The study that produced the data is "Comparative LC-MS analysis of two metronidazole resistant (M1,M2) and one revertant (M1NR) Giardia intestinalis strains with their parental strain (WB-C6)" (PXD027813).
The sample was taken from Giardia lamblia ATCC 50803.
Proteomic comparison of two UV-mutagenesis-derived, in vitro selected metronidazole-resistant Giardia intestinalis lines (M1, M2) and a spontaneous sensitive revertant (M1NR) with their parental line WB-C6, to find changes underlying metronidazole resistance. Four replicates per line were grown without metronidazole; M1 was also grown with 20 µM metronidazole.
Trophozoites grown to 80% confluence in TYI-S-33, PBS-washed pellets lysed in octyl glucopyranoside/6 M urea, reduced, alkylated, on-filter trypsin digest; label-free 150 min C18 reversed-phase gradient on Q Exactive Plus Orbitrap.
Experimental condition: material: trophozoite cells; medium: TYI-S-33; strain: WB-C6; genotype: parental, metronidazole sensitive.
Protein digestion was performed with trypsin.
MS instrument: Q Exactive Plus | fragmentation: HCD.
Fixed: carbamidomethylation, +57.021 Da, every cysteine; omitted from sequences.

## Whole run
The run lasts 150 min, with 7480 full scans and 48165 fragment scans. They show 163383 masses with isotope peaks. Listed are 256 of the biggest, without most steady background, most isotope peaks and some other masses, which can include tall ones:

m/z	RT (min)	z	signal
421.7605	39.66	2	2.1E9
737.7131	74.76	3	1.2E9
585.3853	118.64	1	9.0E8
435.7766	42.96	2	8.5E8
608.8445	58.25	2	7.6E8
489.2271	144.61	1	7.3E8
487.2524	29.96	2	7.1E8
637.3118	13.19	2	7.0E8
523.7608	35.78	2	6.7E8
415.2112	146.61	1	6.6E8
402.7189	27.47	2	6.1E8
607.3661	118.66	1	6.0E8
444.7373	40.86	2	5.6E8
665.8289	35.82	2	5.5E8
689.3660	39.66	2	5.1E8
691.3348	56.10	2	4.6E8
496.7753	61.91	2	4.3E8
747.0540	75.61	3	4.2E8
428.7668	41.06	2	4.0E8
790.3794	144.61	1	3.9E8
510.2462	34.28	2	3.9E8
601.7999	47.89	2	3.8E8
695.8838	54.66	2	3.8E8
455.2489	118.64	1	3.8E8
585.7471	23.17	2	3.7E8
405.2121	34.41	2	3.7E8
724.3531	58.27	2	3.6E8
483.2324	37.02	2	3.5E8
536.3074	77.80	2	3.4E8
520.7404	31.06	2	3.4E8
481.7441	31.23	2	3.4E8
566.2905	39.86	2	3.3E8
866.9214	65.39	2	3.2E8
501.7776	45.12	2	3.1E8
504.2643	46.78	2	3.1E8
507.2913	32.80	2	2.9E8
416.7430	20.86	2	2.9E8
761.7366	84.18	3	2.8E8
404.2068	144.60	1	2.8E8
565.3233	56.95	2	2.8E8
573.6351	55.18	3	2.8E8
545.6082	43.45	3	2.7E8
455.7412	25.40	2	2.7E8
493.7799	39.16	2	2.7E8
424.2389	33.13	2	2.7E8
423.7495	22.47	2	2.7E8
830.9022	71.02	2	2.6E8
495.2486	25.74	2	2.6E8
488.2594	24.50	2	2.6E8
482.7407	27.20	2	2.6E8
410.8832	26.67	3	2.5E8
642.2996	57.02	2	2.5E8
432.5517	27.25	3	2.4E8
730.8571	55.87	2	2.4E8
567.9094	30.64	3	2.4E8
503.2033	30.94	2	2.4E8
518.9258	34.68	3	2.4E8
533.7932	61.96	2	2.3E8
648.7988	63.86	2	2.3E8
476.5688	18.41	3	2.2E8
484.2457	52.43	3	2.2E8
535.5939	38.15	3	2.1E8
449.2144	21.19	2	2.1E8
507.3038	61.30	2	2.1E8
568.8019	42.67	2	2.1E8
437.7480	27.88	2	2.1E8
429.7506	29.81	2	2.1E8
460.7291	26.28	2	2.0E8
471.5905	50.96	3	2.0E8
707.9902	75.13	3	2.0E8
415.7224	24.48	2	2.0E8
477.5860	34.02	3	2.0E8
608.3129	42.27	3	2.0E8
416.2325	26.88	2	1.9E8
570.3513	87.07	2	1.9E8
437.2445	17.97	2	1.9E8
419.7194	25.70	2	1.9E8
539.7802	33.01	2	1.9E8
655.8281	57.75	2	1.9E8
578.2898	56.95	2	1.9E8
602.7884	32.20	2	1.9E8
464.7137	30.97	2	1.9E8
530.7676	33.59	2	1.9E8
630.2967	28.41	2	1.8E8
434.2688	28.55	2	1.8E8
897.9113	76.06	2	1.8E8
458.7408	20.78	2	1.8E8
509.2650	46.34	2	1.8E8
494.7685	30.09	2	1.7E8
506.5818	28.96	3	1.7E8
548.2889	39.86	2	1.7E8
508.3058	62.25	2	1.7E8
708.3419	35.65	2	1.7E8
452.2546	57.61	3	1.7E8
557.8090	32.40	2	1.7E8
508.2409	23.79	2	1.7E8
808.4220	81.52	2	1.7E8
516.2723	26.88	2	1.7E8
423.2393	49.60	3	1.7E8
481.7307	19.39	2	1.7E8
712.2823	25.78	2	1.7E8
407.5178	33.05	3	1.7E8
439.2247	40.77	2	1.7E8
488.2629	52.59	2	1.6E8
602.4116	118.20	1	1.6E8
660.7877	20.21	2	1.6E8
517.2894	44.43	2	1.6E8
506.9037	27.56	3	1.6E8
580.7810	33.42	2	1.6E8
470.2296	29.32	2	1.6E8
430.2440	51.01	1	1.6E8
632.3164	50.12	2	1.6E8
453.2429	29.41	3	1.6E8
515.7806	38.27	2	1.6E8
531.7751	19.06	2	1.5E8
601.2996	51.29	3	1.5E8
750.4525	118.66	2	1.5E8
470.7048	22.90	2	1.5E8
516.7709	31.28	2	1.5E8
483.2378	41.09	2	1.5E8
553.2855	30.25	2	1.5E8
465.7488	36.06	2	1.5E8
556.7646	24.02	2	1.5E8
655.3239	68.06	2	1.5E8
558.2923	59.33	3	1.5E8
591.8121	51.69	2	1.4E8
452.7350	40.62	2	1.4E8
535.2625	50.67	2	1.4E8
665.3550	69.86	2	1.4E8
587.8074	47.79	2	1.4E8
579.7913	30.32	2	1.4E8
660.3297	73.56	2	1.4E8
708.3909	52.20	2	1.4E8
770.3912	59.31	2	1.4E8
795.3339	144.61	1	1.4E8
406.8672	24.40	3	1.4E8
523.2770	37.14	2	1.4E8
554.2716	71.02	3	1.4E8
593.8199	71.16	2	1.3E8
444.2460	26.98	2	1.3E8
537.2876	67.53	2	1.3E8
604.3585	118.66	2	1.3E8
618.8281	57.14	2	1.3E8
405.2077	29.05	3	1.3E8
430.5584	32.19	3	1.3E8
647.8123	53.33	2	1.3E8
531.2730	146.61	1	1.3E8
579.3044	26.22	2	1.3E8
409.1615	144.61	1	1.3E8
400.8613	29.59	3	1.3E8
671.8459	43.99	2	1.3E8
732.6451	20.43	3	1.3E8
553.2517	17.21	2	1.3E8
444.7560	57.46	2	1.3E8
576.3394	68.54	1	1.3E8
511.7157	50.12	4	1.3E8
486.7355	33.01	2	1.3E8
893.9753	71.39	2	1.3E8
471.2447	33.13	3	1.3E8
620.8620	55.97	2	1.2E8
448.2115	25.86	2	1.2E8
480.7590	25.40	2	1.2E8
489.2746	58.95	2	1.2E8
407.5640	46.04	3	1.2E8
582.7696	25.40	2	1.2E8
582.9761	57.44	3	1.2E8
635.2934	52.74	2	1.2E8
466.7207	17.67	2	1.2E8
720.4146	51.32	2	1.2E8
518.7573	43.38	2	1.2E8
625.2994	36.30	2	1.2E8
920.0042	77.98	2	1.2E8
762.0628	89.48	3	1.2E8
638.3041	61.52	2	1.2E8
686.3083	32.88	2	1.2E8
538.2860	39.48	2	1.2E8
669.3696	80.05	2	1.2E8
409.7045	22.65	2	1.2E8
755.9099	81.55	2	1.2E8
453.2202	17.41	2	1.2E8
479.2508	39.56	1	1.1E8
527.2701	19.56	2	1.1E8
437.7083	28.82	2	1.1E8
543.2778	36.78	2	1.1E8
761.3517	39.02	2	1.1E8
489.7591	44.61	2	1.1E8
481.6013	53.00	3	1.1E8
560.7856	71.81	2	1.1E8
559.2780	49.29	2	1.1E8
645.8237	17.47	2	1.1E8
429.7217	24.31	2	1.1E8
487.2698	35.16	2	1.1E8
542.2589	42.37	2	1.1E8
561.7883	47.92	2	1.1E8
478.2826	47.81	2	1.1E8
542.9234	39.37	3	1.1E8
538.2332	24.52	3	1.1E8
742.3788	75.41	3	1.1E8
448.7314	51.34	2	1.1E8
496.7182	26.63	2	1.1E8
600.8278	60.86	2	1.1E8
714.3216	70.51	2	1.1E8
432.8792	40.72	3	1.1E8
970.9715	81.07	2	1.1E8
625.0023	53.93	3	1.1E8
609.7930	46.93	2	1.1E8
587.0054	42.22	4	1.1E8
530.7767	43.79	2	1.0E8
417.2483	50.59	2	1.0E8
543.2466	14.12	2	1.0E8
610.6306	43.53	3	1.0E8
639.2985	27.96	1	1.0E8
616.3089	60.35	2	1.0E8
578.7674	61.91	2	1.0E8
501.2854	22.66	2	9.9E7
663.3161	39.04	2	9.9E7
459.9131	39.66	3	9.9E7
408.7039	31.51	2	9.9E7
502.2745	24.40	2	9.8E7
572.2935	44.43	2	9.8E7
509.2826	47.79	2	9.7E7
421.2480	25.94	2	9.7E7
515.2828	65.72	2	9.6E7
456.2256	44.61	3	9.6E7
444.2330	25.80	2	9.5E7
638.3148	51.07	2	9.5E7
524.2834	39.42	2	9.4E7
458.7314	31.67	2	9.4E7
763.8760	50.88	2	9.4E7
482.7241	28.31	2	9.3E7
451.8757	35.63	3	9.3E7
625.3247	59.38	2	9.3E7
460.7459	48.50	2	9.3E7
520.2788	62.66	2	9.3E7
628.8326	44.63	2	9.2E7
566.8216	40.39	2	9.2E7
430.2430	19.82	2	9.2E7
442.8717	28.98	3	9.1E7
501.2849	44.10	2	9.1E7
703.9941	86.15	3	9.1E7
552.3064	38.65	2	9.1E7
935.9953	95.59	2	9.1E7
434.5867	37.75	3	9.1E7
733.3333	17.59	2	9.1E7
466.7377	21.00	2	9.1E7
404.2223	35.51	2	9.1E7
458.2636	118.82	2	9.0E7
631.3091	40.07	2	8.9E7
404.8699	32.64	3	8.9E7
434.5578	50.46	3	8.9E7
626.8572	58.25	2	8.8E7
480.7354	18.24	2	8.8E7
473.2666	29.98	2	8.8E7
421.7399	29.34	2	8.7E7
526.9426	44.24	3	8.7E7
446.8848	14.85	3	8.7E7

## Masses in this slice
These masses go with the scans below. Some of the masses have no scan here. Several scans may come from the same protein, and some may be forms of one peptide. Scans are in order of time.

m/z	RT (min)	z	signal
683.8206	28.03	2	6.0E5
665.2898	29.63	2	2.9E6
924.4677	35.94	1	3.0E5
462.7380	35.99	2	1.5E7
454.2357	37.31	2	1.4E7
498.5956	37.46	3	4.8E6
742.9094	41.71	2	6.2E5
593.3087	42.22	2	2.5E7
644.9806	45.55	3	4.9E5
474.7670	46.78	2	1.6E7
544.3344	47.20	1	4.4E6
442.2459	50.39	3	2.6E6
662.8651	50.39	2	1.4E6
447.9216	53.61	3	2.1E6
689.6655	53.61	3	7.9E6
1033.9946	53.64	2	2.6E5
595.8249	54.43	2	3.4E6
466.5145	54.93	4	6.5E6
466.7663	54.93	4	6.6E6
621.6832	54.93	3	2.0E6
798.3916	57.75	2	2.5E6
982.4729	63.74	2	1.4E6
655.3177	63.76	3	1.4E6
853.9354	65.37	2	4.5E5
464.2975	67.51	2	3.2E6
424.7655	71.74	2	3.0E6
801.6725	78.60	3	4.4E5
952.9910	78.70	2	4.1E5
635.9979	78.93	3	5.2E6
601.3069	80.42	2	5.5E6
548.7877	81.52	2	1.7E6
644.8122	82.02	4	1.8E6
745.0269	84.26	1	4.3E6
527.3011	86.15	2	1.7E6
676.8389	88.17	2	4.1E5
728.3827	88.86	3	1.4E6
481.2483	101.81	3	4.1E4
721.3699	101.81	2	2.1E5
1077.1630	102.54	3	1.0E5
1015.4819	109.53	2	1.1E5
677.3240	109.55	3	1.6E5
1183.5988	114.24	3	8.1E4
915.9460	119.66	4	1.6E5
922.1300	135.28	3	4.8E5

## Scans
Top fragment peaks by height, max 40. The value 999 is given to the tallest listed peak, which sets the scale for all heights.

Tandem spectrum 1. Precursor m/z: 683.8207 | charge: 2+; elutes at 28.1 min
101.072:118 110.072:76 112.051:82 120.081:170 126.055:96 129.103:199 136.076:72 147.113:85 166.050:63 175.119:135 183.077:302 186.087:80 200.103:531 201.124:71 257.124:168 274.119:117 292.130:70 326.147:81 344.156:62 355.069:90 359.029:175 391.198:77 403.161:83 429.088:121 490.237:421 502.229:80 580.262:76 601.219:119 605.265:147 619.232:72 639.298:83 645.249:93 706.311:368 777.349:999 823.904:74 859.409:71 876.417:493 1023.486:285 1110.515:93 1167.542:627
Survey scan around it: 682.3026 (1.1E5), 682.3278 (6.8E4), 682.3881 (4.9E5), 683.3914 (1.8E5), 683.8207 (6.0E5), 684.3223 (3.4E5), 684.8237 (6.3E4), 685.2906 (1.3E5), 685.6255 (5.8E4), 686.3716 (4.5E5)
Marked peaks: 101.072: imm Q, 120.081: imm F, 175.119: y1, 183.077: b2-NH3, 186.087: internal QG, 200.103: b2, 257.124: b3, 274.119: internal GSF-H2O, 292.130: internal GSF, 326.147: b4-H2O, 344.156: b4, 391.198: internal GSFV, 490.237: y5, 605.265: y6, 639.298: y13-H2O++, 706.311: y7, 777.349: y8, 876.417: y9, 1023.486: y10, 1110.515: y11, 1167.542: y12
Best hit: AQGSFVATN(deam)GSGNR, secure, 99%
From: Phosphoglucomutase (GL50803_0017254, E2RU18)

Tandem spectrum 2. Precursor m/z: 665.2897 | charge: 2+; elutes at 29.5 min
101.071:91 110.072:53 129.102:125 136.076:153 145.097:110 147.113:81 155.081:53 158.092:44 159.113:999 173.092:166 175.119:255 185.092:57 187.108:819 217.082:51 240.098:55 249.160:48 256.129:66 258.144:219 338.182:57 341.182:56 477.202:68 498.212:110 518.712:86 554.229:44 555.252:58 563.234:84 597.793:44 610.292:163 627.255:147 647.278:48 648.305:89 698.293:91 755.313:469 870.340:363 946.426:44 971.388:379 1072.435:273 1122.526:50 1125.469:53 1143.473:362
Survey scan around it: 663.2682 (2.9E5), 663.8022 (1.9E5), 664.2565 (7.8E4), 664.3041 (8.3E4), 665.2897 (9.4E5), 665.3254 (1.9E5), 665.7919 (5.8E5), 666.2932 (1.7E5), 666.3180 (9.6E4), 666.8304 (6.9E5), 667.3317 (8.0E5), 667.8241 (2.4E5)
Marked peaks: 136.076: imm Y, 145.097: internal AT-CO, 155.081: internal AT-H2O, 158.092: y1-NH3, 159.113: a2, 173.092: internal AT, 175.119: y1, 187.108: b2, 217.082: internal TD, 258.144: b3, 338.182: y2, 341.182: b4-H2O, 498.212: y3, 563.234: y10-H2O++, 627.255: y4, 698.293: y5, 755.313: y6, 870.340: y7, 971.388: y8, 1072.435: y9, 1125.469: y10-H2O, 1143.473: y10
Best hit: SVATTDGAECYR, secure, 99%
From: Uridine kinase (GL50803_0016549, A8BIZ7)

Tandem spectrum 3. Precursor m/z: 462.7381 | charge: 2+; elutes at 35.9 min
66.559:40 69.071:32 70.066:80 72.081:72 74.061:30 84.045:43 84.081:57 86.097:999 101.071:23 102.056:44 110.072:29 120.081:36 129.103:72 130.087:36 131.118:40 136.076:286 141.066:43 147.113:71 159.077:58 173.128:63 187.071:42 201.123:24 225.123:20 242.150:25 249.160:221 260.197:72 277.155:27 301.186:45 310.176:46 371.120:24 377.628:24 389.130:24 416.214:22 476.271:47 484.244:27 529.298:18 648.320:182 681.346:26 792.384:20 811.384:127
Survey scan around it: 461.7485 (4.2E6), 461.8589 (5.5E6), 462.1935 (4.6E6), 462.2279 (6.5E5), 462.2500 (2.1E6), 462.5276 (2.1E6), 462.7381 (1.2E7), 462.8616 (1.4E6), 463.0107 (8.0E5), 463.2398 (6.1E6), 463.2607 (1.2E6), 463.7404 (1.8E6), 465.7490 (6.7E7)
Marked peaks: 84.045: imm E-H2O, 84.081: imm K-NH3, 86.097: imm L/I, 102.056: imm E, 129.103: y1-H2O, 130.087: y1-NH3, 136.076: imm Y, 147.113: y1, 249.160: a2, 260.197: y2, 277.155: b2, 389.130: internal GDSE, 476.271: y4, 648.320: y6, 811.384: y7
Best hit: IYGDSELK, secure, 99%
From: Phosphoglucomutase (GL50803_0017254, E2RU18)

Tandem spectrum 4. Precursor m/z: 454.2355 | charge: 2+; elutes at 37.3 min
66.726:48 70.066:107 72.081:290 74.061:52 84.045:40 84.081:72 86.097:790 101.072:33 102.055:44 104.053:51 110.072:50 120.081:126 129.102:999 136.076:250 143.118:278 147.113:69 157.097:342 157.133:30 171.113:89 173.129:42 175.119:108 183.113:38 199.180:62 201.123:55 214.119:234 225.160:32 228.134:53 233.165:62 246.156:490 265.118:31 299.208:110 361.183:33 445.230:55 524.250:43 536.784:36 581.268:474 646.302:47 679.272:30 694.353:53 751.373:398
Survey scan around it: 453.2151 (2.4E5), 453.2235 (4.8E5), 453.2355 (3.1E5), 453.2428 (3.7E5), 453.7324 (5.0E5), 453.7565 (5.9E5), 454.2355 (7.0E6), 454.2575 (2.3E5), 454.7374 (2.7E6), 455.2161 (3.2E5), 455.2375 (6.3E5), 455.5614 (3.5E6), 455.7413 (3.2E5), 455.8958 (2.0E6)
Marked peaks: 72.081: imm V, 86.097: imm L/I, 129.102: a2, 136.076: imm Y, 143.118: internal GL-CO, 157.097: b2, 171.113: internal GL, 175.119: y1, 214.119: b3, 228.134: internal GLG, 246.156: y2, 361.183: y3, 445.230: p-H2O++, 524.250: y4, 581.268: y5, 694.353: y6, 751.373: y7
Best hit: GVGLGYDAR, secure, 99%
From: Phosphoglucomutase (GL50803_0017254, E2RU18)

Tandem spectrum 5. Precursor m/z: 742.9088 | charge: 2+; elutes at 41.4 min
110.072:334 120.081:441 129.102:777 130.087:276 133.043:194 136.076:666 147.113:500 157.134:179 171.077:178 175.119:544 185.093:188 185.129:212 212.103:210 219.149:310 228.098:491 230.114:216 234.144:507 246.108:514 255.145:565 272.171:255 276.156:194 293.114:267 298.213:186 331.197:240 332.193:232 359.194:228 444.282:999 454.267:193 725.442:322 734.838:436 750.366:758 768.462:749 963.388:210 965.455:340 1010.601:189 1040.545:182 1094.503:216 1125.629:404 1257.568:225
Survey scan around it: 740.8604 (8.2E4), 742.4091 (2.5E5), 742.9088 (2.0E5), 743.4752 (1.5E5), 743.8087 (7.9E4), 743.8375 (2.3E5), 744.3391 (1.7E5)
Marked peaks: 129.102: y1-H2O, 130.087: y1-NH3, 147.113: y1, 228.098: b3-H2O, 234.144: y2, 246.108: b3, 331.197: a4, 359.194: b4, 444.282: y4, 768.462: y7, 1010.601: y9, 1040.545: b10, 1125.629: y10
Best hit: SSAIDNKPNLPLSK as its M+1 isotope, secure, 99%
From: Phosphoglucomutase (GL50803_0017254, E2RU18)

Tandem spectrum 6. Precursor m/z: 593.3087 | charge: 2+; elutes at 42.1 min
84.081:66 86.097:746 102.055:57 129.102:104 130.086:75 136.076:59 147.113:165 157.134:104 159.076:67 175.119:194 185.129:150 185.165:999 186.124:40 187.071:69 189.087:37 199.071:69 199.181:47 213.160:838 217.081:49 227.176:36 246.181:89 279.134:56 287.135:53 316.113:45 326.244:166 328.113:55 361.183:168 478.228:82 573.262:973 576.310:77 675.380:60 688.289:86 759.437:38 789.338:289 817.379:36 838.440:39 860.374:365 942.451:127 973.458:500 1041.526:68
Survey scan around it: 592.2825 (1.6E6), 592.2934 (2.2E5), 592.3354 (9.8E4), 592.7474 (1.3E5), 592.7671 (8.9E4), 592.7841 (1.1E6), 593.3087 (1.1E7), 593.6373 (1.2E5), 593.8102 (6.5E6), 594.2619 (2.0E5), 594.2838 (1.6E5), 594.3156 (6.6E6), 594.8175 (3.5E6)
Marked peaks: 86.097: imm L/I, 157.134: internal LA-CO, 159.076: internal DA-CO, 175.119: y1, 185.129: internal LA, 185.165: a2, 187.071: internal DA, 189.087: internal TD-CO, 199.071: internal TD-H2O, 199.181: internal IL-CO, 213.160: b2, 217.081: internal TD, 227.176: internal IL, 287.135: y5++, 326.244: b3, 328.113: internal DPD, 361.183: y3, 478.228: y9-H2O++, 573.262: y5, 688.289: y6, 789.338: y7, 860.374: y8, 973.458: y9
Best hit: VILATDPDADR, secure, 99%
From: Phosphoglucomutase (GL50803_0017254, E2RU18)

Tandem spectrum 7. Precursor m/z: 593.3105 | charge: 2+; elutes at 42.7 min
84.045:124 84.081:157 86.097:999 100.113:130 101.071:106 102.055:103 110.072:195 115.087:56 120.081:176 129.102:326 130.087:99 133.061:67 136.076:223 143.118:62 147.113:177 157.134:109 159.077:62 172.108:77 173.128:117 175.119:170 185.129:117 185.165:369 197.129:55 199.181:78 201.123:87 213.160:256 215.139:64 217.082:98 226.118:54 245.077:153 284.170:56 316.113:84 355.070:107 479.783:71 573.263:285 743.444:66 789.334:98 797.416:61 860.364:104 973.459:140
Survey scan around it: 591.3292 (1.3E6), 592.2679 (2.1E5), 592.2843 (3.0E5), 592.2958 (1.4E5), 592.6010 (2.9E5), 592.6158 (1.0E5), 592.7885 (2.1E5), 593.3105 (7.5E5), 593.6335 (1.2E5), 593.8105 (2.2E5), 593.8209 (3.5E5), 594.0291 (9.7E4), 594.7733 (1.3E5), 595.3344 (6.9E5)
Same precursor as scan 6. Shared peaks include that scan's b2, y1, y5, y7 and y9.
Marked peaks: 86.097: imm L/I, 157.134: internal LA-CO, 175.119: y1, 185.129: internal LA, 185.165: a2, 213.160: b2, 217.082: internal TD, 573.263: y5, 789.334: y7, 973.459: y9
Best hit: VILATDPDADR, secure, 99%
From: Phosphoglucomutase (GL50803_0017254, E2RU18)

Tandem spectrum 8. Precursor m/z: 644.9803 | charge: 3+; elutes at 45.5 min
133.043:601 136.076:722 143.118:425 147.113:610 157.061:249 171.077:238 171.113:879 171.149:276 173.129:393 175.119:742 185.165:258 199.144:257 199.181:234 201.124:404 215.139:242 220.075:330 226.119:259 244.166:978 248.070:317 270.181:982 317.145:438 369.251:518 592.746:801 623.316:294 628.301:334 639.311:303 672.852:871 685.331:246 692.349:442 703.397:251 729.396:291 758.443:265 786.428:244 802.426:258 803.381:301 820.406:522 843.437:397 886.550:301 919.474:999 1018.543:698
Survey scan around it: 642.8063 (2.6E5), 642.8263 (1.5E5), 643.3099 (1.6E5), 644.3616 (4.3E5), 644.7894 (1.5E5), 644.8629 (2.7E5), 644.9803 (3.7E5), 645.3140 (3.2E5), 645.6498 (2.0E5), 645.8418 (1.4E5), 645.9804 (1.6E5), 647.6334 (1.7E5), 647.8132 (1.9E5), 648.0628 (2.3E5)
Marked peaks: 133.043: a1, 147.113: y1, 220.075: a2, 244.166: y2, 248.070: b2, 623.316: y11++, 639.311: p-NH3+++, 672.852: y12++, 729.396: y13++, 843.437: y15++
Best hit: CSNNIVCTLRPSGTEPK, probable, 90%
From: Phosphoglucomutase (GL50803_0017254, E2RU18)

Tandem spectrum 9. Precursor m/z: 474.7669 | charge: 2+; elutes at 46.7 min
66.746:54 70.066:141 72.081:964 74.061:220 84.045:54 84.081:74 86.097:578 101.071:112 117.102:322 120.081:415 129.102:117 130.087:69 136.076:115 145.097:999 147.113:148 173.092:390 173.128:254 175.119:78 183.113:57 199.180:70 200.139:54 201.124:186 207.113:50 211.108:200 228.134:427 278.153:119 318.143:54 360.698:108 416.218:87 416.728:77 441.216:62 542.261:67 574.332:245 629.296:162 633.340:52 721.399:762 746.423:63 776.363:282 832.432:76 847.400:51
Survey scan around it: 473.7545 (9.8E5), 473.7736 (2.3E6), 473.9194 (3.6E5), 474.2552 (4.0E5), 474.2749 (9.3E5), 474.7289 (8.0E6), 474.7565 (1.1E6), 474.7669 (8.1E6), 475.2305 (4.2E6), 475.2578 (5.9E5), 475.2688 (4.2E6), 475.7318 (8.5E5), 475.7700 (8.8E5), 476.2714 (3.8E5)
Marked peaks: 72.081: imm V, 74.061: imm T, 84.045: imm Q-NH3, 86.097: imm L/I, 101.071: imm Q, 120.081: imm F, 175.119: y1, 200.139: a2, 211.108: b2-NH3, 228.134: b2, 574.332: y6, 721.399: y7, 832.432: y8-NH3
Best hit: VQFGTAGLR, probable, 90%
From: Phosphoglucomutase (GL50803_0017254, E2RU18)
Probably co-isolated: TAFSTYMK (2+, m/z 474.73): 147.113: y1, 173.092: b2, 278.153: y2, 441.216: y3, 542.261: y4, 629.296: y5, 776.363: y6, 847.400: y7

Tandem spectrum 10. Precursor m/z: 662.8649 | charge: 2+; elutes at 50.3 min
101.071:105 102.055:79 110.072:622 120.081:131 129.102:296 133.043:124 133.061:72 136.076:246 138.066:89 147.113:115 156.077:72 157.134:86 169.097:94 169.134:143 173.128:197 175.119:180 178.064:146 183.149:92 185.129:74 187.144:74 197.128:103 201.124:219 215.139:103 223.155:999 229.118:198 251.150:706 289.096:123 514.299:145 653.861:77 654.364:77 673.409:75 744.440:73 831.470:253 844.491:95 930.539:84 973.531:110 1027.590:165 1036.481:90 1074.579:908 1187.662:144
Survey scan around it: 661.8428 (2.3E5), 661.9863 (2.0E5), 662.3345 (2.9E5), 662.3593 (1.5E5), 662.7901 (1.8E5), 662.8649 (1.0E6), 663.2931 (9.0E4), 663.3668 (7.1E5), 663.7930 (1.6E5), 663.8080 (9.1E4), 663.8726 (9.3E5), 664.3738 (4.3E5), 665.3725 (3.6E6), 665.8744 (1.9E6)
Marked peaks: 102.055: imm E, 110.072: imm H, 173.128: internal VT-CO, 175.119: y1, 187.144: internal IT-CO, 197.128: internal IT-H2O, 201.124: internal VT, 215.139: internal IT, 223.155: a2, 251.150: b2, 653.861: p-H2O++, 654.364: p-H2O++ isotope, 844.491: y7, 973.531: y8, 1074.579: y9, 1187.662: y10
Best hit: HITEEIVTNLR, secure, 99%
From: Uridine kinase (GL50803_0016549, A8BIZ7)

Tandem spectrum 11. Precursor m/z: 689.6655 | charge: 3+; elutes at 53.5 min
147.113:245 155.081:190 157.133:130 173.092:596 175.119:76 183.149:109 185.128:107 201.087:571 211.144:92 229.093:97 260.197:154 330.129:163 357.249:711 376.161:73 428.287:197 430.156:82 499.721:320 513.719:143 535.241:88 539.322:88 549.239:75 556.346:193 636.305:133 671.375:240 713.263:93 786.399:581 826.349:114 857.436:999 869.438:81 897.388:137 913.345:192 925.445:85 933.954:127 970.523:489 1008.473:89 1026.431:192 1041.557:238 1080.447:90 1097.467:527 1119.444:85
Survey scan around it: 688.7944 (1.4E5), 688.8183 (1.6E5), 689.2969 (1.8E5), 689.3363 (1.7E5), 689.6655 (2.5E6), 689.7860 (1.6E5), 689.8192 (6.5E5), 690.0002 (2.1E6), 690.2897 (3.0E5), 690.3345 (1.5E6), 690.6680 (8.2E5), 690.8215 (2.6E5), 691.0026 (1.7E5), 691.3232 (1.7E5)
Marked peaks: 147.113: y1, 157.133: internal LA-CO, 173.092: a2, 183.149: internal PI-CO, 185.128: internal LA, 201.087: b2, 211.144: internal PI, 260.197: y2, 330.129: b3, 357.249: y3, 428.287: y4, 430.156: internal ADDQ, 513.719: b9++, 539.322: y5-NH3, 549.239: b10++, 556.346: y5, 671.375: y6, 786.399: y7, 857.436: y8, 869.438: y16++, 913.345: b8, 925.445: y17-NH3++, 933.954: y17++, 970.523: y9, 1026.431: b9, 1041.557: y10, 1080.447: b10-NH3, 1097.467: b10
Best hit: AEEMNSHNLAIADDQAPIK, secure, 99%
From: Phosphoglucomutase (GL50803_0017254, E2RU18)

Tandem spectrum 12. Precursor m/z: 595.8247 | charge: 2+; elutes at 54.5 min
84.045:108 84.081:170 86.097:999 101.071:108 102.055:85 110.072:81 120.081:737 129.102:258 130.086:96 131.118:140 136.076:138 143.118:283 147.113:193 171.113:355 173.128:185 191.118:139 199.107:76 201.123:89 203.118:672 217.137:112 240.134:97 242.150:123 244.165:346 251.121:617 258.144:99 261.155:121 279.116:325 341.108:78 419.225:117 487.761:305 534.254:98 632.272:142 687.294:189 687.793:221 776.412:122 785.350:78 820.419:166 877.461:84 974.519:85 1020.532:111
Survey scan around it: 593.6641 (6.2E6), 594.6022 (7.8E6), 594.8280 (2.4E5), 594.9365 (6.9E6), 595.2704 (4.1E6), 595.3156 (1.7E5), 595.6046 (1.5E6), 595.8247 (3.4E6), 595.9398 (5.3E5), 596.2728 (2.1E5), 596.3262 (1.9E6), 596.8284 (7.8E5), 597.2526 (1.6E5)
Marked peaks: 84.045: imm E-H2O, 84.081: imm K-NH3, 86.097: imm L/I, 102.055: imm E, 120.081: imm F, 129.102: y1-H2O, 130.086: y1-NH3, 143.118: a2, 147.113: y1, 171.113: b2, 173.128: internal SI-CO, 201.123: internal SI, 240.134: b3-H2O, 244.165: y2, 258.144: b3, 820.419: y7, 1020.532: y9
Best hit: VASINSEFVPK, secure, 99%
From: Uridine kinase (GL50803_0016549, A8BIZ7)

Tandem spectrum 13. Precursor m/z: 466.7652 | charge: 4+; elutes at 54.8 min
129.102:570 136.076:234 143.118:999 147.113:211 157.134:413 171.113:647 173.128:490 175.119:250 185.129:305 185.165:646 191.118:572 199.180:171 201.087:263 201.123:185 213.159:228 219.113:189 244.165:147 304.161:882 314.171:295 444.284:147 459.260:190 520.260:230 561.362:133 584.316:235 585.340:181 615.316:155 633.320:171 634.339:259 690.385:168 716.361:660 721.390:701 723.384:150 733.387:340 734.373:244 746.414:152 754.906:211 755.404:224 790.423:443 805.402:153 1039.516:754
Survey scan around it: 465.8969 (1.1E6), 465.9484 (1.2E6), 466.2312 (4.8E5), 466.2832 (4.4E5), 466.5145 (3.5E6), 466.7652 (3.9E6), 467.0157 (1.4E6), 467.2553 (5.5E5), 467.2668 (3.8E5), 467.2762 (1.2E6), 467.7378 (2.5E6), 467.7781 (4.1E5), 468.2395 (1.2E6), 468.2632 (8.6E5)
Marked peaks: 157.134: a2, 175.119: y1, 185.129: b2, 304.161: y2, 314.171: internal AEL, 520.260: y9++, 633.320: y5, 690.385: y12++, 716.361: y6-H2O, 734.373: y6, 754.906: y13++, 755.404: y13++ isotope, 790.423: y14++, 805.402: y7, 1039.516: y9
Best hit: IAVAELVKPHATTLDER as its M+1 isotope, secure, 99%
From: Phosphoglucomutase (GL50803_0017254, E2RU18)

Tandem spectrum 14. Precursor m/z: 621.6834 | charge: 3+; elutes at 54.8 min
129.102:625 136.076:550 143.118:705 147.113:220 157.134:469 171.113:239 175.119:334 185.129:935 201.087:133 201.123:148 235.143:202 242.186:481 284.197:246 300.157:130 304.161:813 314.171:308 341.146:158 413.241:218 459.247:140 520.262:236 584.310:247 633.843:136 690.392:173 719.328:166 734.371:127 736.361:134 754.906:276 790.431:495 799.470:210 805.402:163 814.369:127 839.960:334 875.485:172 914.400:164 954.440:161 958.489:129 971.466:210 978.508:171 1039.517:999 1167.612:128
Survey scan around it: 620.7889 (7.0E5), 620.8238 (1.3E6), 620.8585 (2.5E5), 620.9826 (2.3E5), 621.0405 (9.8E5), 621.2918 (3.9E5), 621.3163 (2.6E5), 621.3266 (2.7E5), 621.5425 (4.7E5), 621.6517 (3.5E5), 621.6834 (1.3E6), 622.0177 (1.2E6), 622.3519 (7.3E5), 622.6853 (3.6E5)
Marked peaks: 143.118: internal AV-CO, 157.134: a2, 171.113: internal AV, 175.119: y1, 185.129: b2, 201.087: internal AE, 284.197: b3, 300.157: internal VAE, 304.161: y2, 314.171: internal AEL, 413.241: internal VAEL, 520.262: y9++, 584.310: y10++, 633.843: y11++, 690.392: y12++, 734.371: y6, 754.906: y13++, 790.431: y14++, 805.402: y7, 839.960: y15++, 875.485: y16++, 1039.517: y9, 1167.612: y10
Best hit: IAVAELVKPHATTLDER, secure, 99%
From: Phosphoglucomutase (GL50803_0017254, E2RU18)

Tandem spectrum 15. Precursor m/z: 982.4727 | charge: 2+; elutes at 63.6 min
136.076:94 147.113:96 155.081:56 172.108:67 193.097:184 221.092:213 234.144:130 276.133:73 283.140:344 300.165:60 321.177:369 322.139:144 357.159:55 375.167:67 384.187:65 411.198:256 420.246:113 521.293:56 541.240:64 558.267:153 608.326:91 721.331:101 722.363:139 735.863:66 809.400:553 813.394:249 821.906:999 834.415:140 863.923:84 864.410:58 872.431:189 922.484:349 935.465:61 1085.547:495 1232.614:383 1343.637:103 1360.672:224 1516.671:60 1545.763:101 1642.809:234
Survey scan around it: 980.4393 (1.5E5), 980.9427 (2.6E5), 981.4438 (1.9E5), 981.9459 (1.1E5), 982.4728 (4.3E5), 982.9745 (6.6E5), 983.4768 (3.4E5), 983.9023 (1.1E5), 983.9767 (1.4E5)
Marked peaks: 136.076: imm Y, 147.113: y1, 155.081: internal PG, 193.097: a2, 221.092: b2, 234.144: y2, 276.133: internal QF, 283.140: internal PGQ, 321.177: y3, 322.139: b3, 384.187: internal TPGQ, 411.198: internal PGQQ, 420.246: y4, 521.293: y5, 558.267: internal PGQQF, 608.326: y6, 721.331: internal PGQQFY, 722.363: y7, 735.863: y13-H2O++, 809.400: y8, 813.394: y15-NH3++, 821.906: y15++, 863.923: y16-NH3++, 872.431: y16++, 922.484: y9, 1085.547: y10, 1232.614: y11, 1343.637: y12-NH3, 1360.672: y12, 1545.763: y14, 1642.809: y15
Best hit: GYTPGQQFYISNSTVSSK, secure, 99%
From: Phosphoglucomutase (GL50803_0017254, E2RU18)

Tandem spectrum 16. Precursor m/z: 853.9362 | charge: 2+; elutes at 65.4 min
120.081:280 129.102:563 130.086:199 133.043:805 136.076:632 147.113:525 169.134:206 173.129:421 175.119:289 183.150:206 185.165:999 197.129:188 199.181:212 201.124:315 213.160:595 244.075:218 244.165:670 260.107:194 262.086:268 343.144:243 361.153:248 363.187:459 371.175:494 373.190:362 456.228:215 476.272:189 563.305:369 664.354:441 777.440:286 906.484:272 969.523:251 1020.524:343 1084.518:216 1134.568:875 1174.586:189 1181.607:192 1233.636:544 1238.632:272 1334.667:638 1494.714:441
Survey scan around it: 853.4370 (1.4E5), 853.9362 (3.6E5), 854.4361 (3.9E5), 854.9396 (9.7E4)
Marked peaks: 129.102: y1-H2O, 130.086: y1-NH3, 133.043: imm C(cam), 147.113: y1, 173.129: internal TV-CO, 185.165: a2, 201.124: internal TV, 213.160: b2, 244.075: internal CT-H2O, 260.107: internal VC, 262.086: internal CT, 343.144: internal VCT-H2O, 361.153: internal VCT, 363.187: y3, 373.190: b3, 456.228: b4-H2O, 476.272: y4, 563.305: y5, 664.354: y6, 777.440: y7, 906.484: y8, 1020.524: y9, 1134.568: y10, 1233.636: y11, 1334.667: y12, 1494.714: y13
Best hit: IVCTVNNELTSLSEK, secure, 99%
From: Uridine kinase (GL50803_0016549, A8BIZ7)

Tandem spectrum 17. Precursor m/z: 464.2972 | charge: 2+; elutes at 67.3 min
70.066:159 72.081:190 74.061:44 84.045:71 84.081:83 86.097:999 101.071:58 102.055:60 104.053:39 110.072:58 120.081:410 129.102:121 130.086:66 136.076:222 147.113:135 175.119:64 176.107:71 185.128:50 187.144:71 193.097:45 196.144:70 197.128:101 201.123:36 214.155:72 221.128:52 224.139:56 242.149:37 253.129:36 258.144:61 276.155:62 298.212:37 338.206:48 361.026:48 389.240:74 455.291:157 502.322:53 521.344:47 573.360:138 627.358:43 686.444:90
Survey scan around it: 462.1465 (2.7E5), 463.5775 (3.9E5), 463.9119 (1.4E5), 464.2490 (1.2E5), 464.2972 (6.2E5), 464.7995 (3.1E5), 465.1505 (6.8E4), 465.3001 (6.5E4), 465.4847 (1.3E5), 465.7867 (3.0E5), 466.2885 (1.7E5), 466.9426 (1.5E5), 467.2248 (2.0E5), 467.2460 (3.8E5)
Marked peaks: 84.045: imm E-H2O, 84.081: imm K-NH3, 86.097: imm L/I, 101.071: a1, 102.055: imm E, 129.102: y1-H2O, 130.086: y1-NH3, 147.113: y1, 185.128: internal IA, 214.155: a2, 224.139: b2-H2O, 242.149: b2, 258.144: y2-H2O, 276.155: y2, 298.212: internal LIA, 338.206: b3-NH3, 389.240: y3, 455.291: p-H2O++, 502.322: y4, 521.344: b5-H2O, 573.360: y5, 686.444: y6
Best hit: QLIALLEK, secure, 99%
From: Uridine kinase (GL50803_0016549, A8BIZ7)

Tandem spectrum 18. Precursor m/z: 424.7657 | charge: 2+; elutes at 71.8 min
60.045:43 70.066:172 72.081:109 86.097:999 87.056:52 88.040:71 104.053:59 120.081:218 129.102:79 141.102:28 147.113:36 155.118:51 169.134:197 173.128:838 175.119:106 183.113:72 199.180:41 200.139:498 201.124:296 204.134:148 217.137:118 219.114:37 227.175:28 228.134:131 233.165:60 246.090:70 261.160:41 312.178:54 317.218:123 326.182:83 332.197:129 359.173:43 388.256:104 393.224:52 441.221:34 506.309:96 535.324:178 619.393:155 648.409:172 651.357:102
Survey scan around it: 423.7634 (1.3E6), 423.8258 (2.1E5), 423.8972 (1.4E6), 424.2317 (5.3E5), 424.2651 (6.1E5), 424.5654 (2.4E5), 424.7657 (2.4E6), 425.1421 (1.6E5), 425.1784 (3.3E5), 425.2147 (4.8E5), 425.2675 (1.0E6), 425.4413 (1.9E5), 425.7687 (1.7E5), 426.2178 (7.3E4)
Marked peaks: 60.045: a1, 86.097: imm L/I, 120.081: imm F, 129.102: y1-H2O, 147.113: y1, 173.128: a2, 183.113: b2-H2O, 199.180: internal LI-CO, 201.124: b2, 204.134: y2, 219.114: internal FA, 227.175: internal LI, 233.165: internal IF-CO, 261.160: internal IF, 317.218: y3, 332.197: internal IFA, 388.256: y4, 535.324: y5, 648.409: y6
Best hit: SLIFALGK, secure, 99%
From: Uridine kinase (GL50803_0016549, A8BIZ7)

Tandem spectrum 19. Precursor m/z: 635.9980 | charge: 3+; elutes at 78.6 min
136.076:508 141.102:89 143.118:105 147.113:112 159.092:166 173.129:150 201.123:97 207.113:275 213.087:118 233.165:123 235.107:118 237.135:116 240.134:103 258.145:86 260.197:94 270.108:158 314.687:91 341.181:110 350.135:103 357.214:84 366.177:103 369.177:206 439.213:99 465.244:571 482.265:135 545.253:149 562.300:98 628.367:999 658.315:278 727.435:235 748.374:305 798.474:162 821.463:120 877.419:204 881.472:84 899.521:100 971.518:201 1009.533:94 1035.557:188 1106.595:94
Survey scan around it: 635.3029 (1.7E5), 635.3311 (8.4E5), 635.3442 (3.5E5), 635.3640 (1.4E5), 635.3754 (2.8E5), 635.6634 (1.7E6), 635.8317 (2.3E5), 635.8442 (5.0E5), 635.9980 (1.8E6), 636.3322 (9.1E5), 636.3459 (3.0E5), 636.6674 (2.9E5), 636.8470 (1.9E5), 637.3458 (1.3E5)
Marked peaks: 147.113: y1, 159.092: imm W, 237.135: b2, 260.197: y2, 270.108: internal PGD, 314.687: y6++, 366.177: b3, 369.177: internal VPGD, 439.213: b7++, 465.244: b4, 545.253: b9-H2O++, 562.300: b5, 628.367: y6, 727.435: y7, 748.374: b6, 798.474: y8, 877.419: b7, 899.521: y9
Best hit: HVEVPWEETAVPGDVLK as its M+1 isotope, secure, 99%
From: Phosphoglucomutase (GL50803_0017254, E2RU18)

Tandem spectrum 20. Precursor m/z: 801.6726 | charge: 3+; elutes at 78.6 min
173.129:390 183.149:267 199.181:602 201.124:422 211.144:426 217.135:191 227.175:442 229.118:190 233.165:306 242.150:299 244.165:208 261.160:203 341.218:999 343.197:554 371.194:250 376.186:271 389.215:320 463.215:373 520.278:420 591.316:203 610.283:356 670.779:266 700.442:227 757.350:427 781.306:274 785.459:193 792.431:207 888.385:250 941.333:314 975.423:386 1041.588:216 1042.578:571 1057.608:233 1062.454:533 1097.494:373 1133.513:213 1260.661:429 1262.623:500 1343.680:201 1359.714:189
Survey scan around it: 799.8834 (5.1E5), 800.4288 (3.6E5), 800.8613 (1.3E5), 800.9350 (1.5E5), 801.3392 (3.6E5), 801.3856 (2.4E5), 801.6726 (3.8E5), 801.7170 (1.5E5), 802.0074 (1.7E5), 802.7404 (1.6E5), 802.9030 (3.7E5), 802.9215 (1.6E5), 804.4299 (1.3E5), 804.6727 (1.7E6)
Marked peaks: 376.186: y3, 463.215: y4, 610.283: y5, 670.779: b12++, 757.350: y6, 781.306: b7, 888.385: y7, 941.333: b8, 975.423: y8, 1062.454: y9, 1133.513: y10
Best hit: EDANHDVCITNASSMFFSNDK as its M+1 isotope, secure, 99%
From: Uridine kinase (GL50803_0016549, A8BIZ7)

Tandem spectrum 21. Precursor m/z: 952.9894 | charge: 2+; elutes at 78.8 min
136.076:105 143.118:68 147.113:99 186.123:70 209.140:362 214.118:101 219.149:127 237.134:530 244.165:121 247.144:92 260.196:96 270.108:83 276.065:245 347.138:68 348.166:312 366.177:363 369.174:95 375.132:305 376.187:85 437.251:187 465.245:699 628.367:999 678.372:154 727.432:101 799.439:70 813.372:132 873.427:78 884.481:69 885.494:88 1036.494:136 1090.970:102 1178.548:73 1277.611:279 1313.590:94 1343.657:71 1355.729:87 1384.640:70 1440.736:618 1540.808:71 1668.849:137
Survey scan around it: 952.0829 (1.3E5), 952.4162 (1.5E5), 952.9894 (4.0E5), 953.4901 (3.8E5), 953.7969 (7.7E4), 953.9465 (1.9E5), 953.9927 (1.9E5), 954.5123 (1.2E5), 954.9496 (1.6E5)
Marked peaks: 147.113: y1, 209.140: a2, 237.134: b2, 260.196: y2, 270.108: internal PGD, 348.166: b3-H2O, 366.177: b3, 369.174: internal VPGD, 437.251: a4, 465.245: b4, 628.367: y6, 727.432: y7, 1178.548: b10, 1277.611: b11, 1440.736: y13, 1668.849: y15
Best hit: HVEVPWEETAVPGDVLK, probable, 90%
From: Phosphoglucomutase (GL50803_0017254, E2RU18)

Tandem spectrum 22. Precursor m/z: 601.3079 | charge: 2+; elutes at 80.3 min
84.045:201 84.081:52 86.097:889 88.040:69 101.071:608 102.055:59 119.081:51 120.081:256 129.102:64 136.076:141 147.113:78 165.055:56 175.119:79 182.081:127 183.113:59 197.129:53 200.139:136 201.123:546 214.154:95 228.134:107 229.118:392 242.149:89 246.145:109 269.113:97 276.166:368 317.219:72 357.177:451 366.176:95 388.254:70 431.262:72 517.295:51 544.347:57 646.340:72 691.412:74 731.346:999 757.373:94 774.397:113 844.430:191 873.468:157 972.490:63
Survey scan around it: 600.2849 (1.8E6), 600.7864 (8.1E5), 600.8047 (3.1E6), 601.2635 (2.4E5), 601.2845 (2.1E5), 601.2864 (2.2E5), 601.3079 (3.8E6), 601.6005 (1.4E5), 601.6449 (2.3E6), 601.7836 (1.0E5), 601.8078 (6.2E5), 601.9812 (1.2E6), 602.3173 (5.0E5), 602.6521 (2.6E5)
Marked peaks: 84.045: imm Q-NH3, 86.097: imm L/I, 88.040: a1, 101.071: imm Q, 175.119: y1, 201.123: a2, 214.154: internal LQ-CO, 229.118: b2, 242.149: internal LQ, 276.166: y2, 357.177: b3, 366.176: y6++, 731.346: y6, 844.430: y7, 972.490: y8
Best hit: DLQLPGWDTR as its M+1 isotope, probable, 95%
From: Phosphoglucomutase (GL50803_0017254, E2RU18)

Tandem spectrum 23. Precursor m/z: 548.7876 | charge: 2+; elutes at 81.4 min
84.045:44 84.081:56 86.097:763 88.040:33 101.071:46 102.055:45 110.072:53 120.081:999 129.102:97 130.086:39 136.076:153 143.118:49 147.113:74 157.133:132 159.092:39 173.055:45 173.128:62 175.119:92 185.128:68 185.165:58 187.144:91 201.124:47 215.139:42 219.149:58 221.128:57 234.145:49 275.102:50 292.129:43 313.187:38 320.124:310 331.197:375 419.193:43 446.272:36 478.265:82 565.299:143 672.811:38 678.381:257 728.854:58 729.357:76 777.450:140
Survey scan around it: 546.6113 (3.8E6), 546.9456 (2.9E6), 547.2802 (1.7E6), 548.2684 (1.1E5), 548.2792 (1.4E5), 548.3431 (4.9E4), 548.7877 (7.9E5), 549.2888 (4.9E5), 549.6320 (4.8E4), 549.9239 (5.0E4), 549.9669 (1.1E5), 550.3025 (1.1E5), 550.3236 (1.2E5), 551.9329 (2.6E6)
Marked peaks: 84.081: imm K-NH3, 86.097: imm L/I, 88.040: a1, 120.081: imm F, 129.102: y1-H2O, 130.086: y1-NH3, 147.113: y1, 173.055: b2, 173.128: internal IS-CO, 201.124: internal IS, 234.145: y2, 292.129: a3, 313.187: y3-H2O, 320.124: b3, 331.197: y3, 419.193: b4, 478.265: y4, 565.299: y5, 678.381: y6, 777.450: y7
Best hit: DGFVISFPSK, secure, 99%
From: Uridine kinase (GL50803_0016549, A8BIZ7)

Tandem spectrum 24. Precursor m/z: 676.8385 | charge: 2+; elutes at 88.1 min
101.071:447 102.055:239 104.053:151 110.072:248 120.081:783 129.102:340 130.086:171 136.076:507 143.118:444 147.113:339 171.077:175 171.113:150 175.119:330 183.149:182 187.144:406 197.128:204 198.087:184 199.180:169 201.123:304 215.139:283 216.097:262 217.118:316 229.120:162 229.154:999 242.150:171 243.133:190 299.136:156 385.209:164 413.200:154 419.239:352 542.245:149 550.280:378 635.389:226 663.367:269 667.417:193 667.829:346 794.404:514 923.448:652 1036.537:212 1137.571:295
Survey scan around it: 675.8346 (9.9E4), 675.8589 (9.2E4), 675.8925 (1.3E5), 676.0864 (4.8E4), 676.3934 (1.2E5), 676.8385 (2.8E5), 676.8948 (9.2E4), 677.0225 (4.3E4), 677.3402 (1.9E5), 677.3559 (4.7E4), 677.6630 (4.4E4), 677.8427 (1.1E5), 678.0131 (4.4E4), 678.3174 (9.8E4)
Marked peaks: 101.071: a1, 102.055: imm E, 104.053: imm M, 120.081: imm F, 175.119: y1, 187.144: internal TI-CO, 197.128: internal TI-H2O, 198.087: b2-H2O, 215.139: internal TI, 216.097: b2, 243.133: internal IE, 299.136: b3-H2O, 413.200: b4-NH3, 419.239: y3, 542.245: b5-NH3, 550.280: y4, 663.367: y5, 667.829: p-H2O++, 794.404: y6, 923.448: y7, 1036.537: y8, 1137.571: y9
Best hit: QSTIEMIMPFR, secure, 99%
From: Uridine kinase (GL50803_0016549, A8BIZ7)

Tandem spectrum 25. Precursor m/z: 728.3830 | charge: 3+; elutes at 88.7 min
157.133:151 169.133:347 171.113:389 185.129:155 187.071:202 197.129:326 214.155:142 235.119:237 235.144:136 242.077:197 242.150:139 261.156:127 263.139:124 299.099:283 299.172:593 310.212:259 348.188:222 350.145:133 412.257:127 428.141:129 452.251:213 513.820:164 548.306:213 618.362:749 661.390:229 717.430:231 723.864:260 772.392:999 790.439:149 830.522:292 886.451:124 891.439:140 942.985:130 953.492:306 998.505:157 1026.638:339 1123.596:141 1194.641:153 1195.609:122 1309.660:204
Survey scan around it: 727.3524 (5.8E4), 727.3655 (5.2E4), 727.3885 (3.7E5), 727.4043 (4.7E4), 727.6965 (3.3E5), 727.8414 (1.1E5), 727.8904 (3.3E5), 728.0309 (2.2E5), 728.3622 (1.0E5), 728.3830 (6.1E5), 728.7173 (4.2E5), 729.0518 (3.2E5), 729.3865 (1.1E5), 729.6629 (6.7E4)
Marked peaks: 171.113: b2, 187.071: internal DA, 214.155: internal IQ-CO, 235.119: internal PH, 242.150: internal IQ, 261.156: y3, 299.172: b3, 348.188: y4, 350.145: internal DPH, 412.257: b4, 548.306: y6, 661.390: y7, 723.864: y14++, 772.392: y15++, 790.439: y8, 886.451: y17++, 942.985: y18++, 953.492: y9, 998.505: y19-NH3++, 1123.596: y11, 1194.641: y12, 1309.660: y13
Best hit: GIQIIDPHDAGIYELSLSGGK, secure, 99%
From: Phosphoglucomutase (GL50803_0017254, E2RU18)

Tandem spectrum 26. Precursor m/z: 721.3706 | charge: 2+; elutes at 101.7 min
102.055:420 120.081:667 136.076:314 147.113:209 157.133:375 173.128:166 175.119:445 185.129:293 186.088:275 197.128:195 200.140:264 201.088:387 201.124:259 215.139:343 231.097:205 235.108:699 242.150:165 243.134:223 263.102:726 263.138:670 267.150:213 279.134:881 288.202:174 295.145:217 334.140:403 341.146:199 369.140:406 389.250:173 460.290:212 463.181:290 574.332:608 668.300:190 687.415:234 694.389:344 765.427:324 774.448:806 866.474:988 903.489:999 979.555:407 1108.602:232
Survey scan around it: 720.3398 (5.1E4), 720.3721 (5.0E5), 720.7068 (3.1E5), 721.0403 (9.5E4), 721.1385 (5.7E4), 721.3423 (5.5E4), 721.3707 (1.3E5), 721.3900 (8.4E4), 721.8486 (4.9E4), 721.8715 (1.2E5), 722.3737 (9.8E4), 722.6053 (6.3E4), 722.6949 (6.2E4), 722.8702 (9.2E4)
Marked peaks: 102.055: imm E, 120.081: imm F, 175.119: y1, 235.108: a2, 263.102: b2, 334.140: b3, 463.181: b4, 694.389: y6, 765.427: y7, 866.474: y8, 979.555: y9, 1108.602: y10
Best hit: DFAEITAATFLSR, secure, 99%
From: Phosphoglucomutase (GL50803_0017254, E2RU18)

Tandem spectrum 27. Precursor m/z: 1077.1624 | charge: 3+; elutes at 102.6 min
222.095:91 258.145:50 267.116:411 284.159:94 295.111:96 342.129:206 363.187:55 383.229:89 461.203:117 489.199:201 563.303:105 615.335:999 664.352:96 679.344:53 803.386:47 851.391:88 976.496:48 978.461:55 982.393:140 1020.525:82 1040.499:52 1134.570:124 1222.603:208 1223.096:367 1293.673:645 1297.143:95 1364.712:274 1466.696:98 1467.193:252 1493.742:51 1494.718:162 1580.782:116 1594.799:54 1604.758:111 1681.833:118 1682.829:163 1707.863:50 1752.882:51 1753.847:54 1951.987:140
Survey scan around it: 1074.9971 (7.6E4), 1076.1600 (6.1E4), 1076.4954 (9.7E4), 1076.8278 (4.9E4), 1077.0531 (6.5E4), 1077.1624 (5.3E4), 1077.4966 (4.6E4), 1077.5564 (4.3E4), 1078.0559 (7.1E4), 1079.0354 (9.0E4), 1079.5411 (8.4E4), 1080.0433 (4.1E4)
Marked peaks: 258.145: y2-H2O, 267.116: a2, 295.111: b2, 342.129: internal PDE, 363.187: y3, 461.203: internal EFPS, 489.199: internal PDEF, 563.303: y5, 664.352: y6, 1020.525: y9, 1134.570: y10, 1222.603: y22++, 1223.096: y22++ isotope, 1466.696: y26++, 1467.193: y26++ isotope, 1494.718: y13
Best hit: MYPDEFPSDGHPFIVCTVNNELTSLSEK as its M+3 isotope, probable, 90%
From: Uridine kinase (GL50803_0016549, A8BIZ7)

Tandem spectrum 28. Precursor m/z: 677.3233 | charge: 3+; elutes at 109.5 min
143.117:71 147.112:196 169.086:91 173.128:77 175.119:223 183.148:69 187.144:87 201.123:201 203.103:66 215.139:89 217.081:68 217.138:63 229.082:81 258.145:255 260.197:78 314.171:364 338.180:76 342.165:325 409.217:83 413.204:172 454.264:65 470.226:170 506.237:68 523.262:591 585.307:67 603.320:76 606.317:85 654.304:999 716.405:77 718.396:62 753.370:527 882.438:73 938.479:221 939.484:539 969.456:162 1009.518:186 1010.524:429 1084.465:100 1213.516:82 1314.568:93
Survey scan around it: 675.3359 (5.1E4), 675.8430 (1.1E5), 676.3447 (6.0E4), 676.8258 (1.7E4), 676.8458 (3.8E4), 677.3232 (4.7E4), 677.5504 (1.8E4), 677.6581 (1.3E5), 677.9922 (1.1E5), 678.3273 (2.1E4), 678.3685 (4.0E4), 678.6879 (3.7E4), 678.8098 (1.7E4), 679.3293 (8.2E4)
Marked peaks: 175.119: y1, 187.144: internal LT-CO, 215.139: internal LT, 217.081: internal SE, 258.145: b3, 338.180: y2, 409.217: y3, 454.264: b5-H2O, 506.237: y4-NH3, 523.262: y4, 585.307: b6-H2O, 603.320: b6, 654.304: y5, 716.405: b7, 753.370: y6, 969.456: y8, 1084.465: y9, 1213.516: y10, 1314.568: y11
Best hit: SGLLTMITEDSEVMNAYR, secure, 99%
From: Phosphoglucomutase (GL50803_0017254, E2RU18)

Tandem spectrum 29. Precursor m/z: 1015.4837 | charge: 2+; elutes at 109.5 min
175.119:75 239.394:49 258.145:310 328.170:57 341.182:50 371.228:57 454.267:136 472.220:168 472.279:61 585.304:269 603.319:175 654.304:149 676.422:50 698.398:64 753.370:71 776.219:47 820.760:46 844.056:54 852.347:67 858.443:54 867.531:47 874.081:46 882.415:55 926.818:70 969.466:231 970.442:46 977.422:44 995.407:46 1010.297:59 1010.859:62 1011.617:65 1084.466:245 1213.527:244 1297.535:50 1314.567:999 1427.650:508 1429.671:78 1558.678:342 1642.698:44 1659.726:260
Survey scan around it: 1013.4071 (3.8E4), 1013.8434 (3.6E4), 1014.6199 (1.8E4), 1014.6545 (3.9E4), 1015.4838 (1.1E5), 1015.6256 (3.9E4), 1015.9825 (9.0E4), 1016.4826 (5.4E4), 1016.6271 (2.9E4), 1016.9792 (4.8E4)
The same neutral mass as scan 28, in a different charge state and at about the same time. Shared peaks include that scan's b3, b6, y1, y5, y6, y9, y10 and y11.
Marked peaks: 175.119: y1, 258.145: b3, 371.228: b4, 454.267: b5-H2O, 472.279: b5, 585.304: b6-H2O, 603.319: b6, 654.304: y5, 698.398: b7-H2O, 753.370: y6, 882.415: y7, 1084.466: y9, 1213.527: y10, 1297.535: y11-NH3, 1314.567: y11, 1427.650: y12, 1558.678: y13, 1642.698: y14-NH3, 1659.726: y14
Best hit: SGLLTMITEDSEVMNAYR, secure, 99%
From: Phosphoglucomutase (GL50803_0017254, E2RU18)

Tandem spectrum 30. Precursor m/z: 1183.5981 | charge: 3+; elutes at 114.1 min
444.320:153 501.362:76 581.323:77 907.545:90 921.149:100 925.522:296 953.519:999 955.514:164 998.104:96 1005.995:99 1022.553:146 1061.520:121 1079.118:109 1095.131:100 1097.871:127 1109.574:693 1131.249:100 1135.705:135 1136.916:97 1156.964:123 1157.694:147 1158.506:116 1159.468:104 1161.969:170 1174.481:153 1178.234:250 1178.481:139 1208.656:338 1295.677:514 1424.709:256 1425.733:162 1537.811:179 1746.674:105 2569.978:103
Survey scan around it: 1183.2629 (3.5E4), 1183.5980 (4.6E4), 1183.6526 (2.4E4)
Marked peaks: 444.320: y4, 925.522: a9, 953.519: b9, 1022.553: y9, 1109.574: y10, 1208.656: y11, 1537.811: y14
Best hit: ANRPISSNIPMNANDLETALESVSDYNSVALLK as its M+2 isotope, probable, 90%
From: Uridine kinase (GL50803_0016549, A8BIZ7)

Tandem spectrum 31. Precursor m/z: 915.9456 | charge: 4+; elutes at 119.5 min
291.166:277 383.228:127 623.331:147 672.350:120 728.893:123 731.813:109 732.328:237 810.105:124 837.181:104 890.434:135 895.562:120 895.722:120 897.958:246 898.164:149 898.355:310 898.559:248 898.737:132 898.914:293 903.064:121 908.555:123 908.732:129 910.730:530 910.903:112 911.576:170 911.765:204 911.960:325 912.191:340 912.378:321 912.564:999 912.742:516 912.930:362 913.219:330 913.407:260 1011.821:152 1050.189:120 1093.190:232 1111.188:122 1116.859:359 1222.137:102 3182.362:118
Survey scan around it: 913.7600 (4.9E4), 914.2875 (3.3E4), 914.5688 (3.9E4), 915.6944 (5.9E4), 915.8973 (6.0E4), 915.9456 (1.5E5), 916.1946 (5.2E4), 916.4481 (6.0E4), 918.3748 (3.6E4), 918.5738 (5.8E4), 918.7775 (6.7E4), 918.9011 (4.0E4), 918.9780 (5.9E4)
Marked peaks: 291.166: y3, 383.228: b4, 672.350: y12++, 728.893: y13++, 731.813: b13++
Best hit: TPLAEDGSYDFEHVNALDLDLFNDHLEALISGK as its M+2 isotope, uncertain, 60%
From: Uridine kinase (GL50803_0016549, A8BIZ7), if the peptide is right

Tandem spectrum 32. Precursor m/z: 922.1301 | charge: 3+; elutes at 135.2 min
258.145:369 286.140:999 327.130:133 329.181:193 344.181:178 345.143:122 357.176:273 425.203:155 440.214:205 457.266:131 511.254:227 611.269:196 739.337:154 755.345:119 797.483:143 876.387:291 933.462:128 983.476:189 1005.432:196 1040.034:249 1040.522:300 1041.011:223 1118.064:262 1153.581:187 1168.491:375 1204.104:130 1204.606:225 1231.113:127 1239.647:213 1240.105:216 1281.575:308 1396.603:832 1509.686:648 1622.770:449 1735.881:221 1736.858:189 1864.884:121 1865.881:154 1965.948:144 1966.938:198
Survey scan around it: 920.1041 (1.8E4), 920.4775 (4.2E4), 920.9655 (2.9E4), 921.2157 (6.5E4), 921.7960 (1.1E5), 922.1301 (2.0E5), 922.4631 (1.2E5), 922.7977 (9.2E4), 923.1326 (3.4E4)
Marked peaks: 258.145: a3, 286.140: b3, 329.181: a4, 344.181: internal LTE, 357.176: b4, 425.203: y3, 440.214: b5-H2O, 457.266: internal LTEL, 511.254: b6-H2O, 611.269: y5, 755.345: y12++, 876.387: y7, 983.476: y16++, 1005.432: y8, 1118.064: y19++, 1153.581: y20++, 1168.491: y9, 1204.104: y21++, 1204.606: y21++ isotope, 1231.113: y22-NH3++, 1281.575: y10, 1396.603: y11, 1509.686: y12, 1622.770: y13, 1864.884: y15, 1865.881: y15 isotope, 1965.948: y16, 1966.938: y16 isotope
Best hit: DGIATAGVLTELLIDLYEHQGEYDK as its M+1 isotope, secure, 99%
From: Phosphoglucomutase (GL50803_0017254, E2RU18)

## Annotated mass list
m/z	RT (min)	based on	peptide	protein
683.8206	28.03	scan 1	AQGSFVATN(deam)GSGNR	Phosphoglucomutase (E2RU18)
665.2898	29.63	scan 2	SVATTDGAECYR	Uridine kinase (A8BIZ7)
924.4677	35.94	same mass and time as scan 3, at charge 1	IYGDSELK	Phosphoglucomutase (E2RU18)
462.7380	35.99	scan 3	IYGDSELK	Phosphoglucomutase (E2RU18)
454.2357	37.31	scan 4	GVGLGYDAR	Phosphoglucomutase (E2RU18)
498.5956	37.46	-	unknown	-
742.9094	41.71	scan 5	SSAIDNKPNLPLSK as its M+1 isotope	Phosphoglucomutase (E2RU18)
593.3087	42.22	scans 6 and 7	VILATDPDADR	Phosphoglucomutase (E2RU18)
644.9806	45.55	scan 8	CSNNIVCTLRPSGTEPK	Phosphoglucomutase (E2RU18)
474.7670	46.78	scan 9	VQFGTAGLR	Phosphoglucomutase (E2RU18)
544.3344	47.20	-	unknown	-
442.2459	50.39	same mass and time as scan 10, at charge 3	HITEEIVTNLR	Uridine kinase (A8BIZ7)
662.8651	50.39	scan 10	HITEEIVTNLR	Uridine kinase (A8BIZ7)
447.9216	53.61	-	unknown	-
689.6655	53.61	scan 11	AEEMNSHNLAIADDQAPIK	Phosphoglucomutase (E2RU18)
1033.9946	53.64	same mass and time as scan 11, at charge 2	AEEMNSHNLAIADDQAPIK	Phosphoglucomutase (E2RU18)
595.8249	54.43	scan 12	VASINSEFVPK	Uridine kinase (A8BIZ7)
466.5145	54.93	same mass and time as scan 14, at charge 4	IAVAELVKPHATTLDER	Phosphoglucomutase (E2RU18)
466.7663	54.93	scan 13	IAVAELVKPHATTLDER as its M+1 isotope	Phosphoglucomutase (E2RU18)
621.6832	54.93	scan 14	IAVAELVKPHATTLDER	Phosphoglucomutase (E2RU18)
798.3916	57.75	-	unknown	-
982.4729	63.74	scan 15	GYTPGQQFYISNSTVSSK	Phosphoglucomutase (E2RU18)
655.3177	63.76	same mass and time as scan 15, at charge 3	GYTPGQQFYISNSTVSSK	Phosphoglucomutase (E2RU18)
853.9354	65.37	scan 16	IVCTVNNELTSLSEK	Uridine kinase (A8BIZ7)
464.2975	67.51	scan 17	QLIALLEK	Uridine kinase (A8BIZ7)
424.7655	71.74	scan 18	SLIFALGK	Uridine kinase (A8BIZ7)
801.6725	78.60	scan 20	EDANHDVCITNASSMFFSNDK as its M+1 isotope	Uridine kinase (A8BIZ7)
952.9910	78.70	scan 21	HVEVPWEETAVPGDVLK	Phosphoglucomutase (E2RU18)
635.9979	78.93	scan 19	HVEVPWEETAVPGDVLK as its M+1 isotope	Phosphoglucomutase (E2RU18)
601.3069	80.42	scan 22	DLQLPGWDTR as its M+1 isotope	Phosphoglucomutase (E2RU18)
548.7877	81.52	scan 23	DGFVISFPSK	Uridine kinase (A8BIZ7)
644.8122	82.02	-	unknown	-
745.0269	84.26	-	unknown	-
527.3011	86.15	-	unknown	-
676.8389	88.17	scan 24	QSTIEMIMPFR	Uridine kinase (A8BIZ7)
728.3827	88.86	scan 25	GIQIIDPHDAGIYELSLSGGK	Phosphoglucomutase (E2RU18)
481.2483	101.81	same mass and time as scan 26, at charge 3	DFAEITAATFLSR	Phosphoglucomutase (E2RU18)
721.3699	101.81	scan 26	DFAEITAATFLSR	Phosphoglucomutase (E2RU18)
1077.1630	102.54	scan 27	MYPDEFPSDGHPFIVCTVNNELTSLSEK as its M+3 isotope	Uridine kinase (A8BIZ7)
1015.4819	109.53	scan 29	SGLLTMITEDSEVMNAYR	Phosphoglucomutase (E2RU18)
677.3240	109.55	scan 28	SGLLTMITEDSEVMNAYR	Phosphoglucomutase (E2RU18)
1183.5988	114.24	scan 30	ANRPISSNIPMNANDLETALESVSDYNSVALLK as its M+2 isotope	Uridine kinase (A8BIZ7)
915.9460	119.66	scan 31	TPLAEDGSYDFEHVNALDLDLFNDHLEALISGK as its M+2 isotope (uncertain)	Uridine kinase (A8BIZ7), if the peptide is right
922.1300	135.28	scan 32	DGIATAGVLTELLIDLYEHQGEYDK as its M+1 isotope	Phosphoglucomutase (E2RU18)

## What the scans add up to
- Scans 1, 3, 4, 5, 6, 7, 8, 9, 11, 13, 14, 15, 19, 21, 22, 25, 26, 28, 29 and 32: 16 peptides of Phosphoglucomutase (GL50803_0017254, E2RU18). These scans cover residues 47-55, 84-91, 94-102, 107-119, 170-207, 212-229, 318-364, 399-416, 474-498, 545-558, 573-596 and 604-620 of its 655 residues.
- Scans 2, 10, 12, 16, 17, 18, 20, 23, 24, 27 and 30: 11 peptides of Uridine kinase (GL50803_0016549, A8BIZ7). These scans cover residues 28-55, 66-77, 79-86, 135-166, 175-207, 247-256, 509-519 and 647-665 of its 682 residues. Scan 31 may belong here too.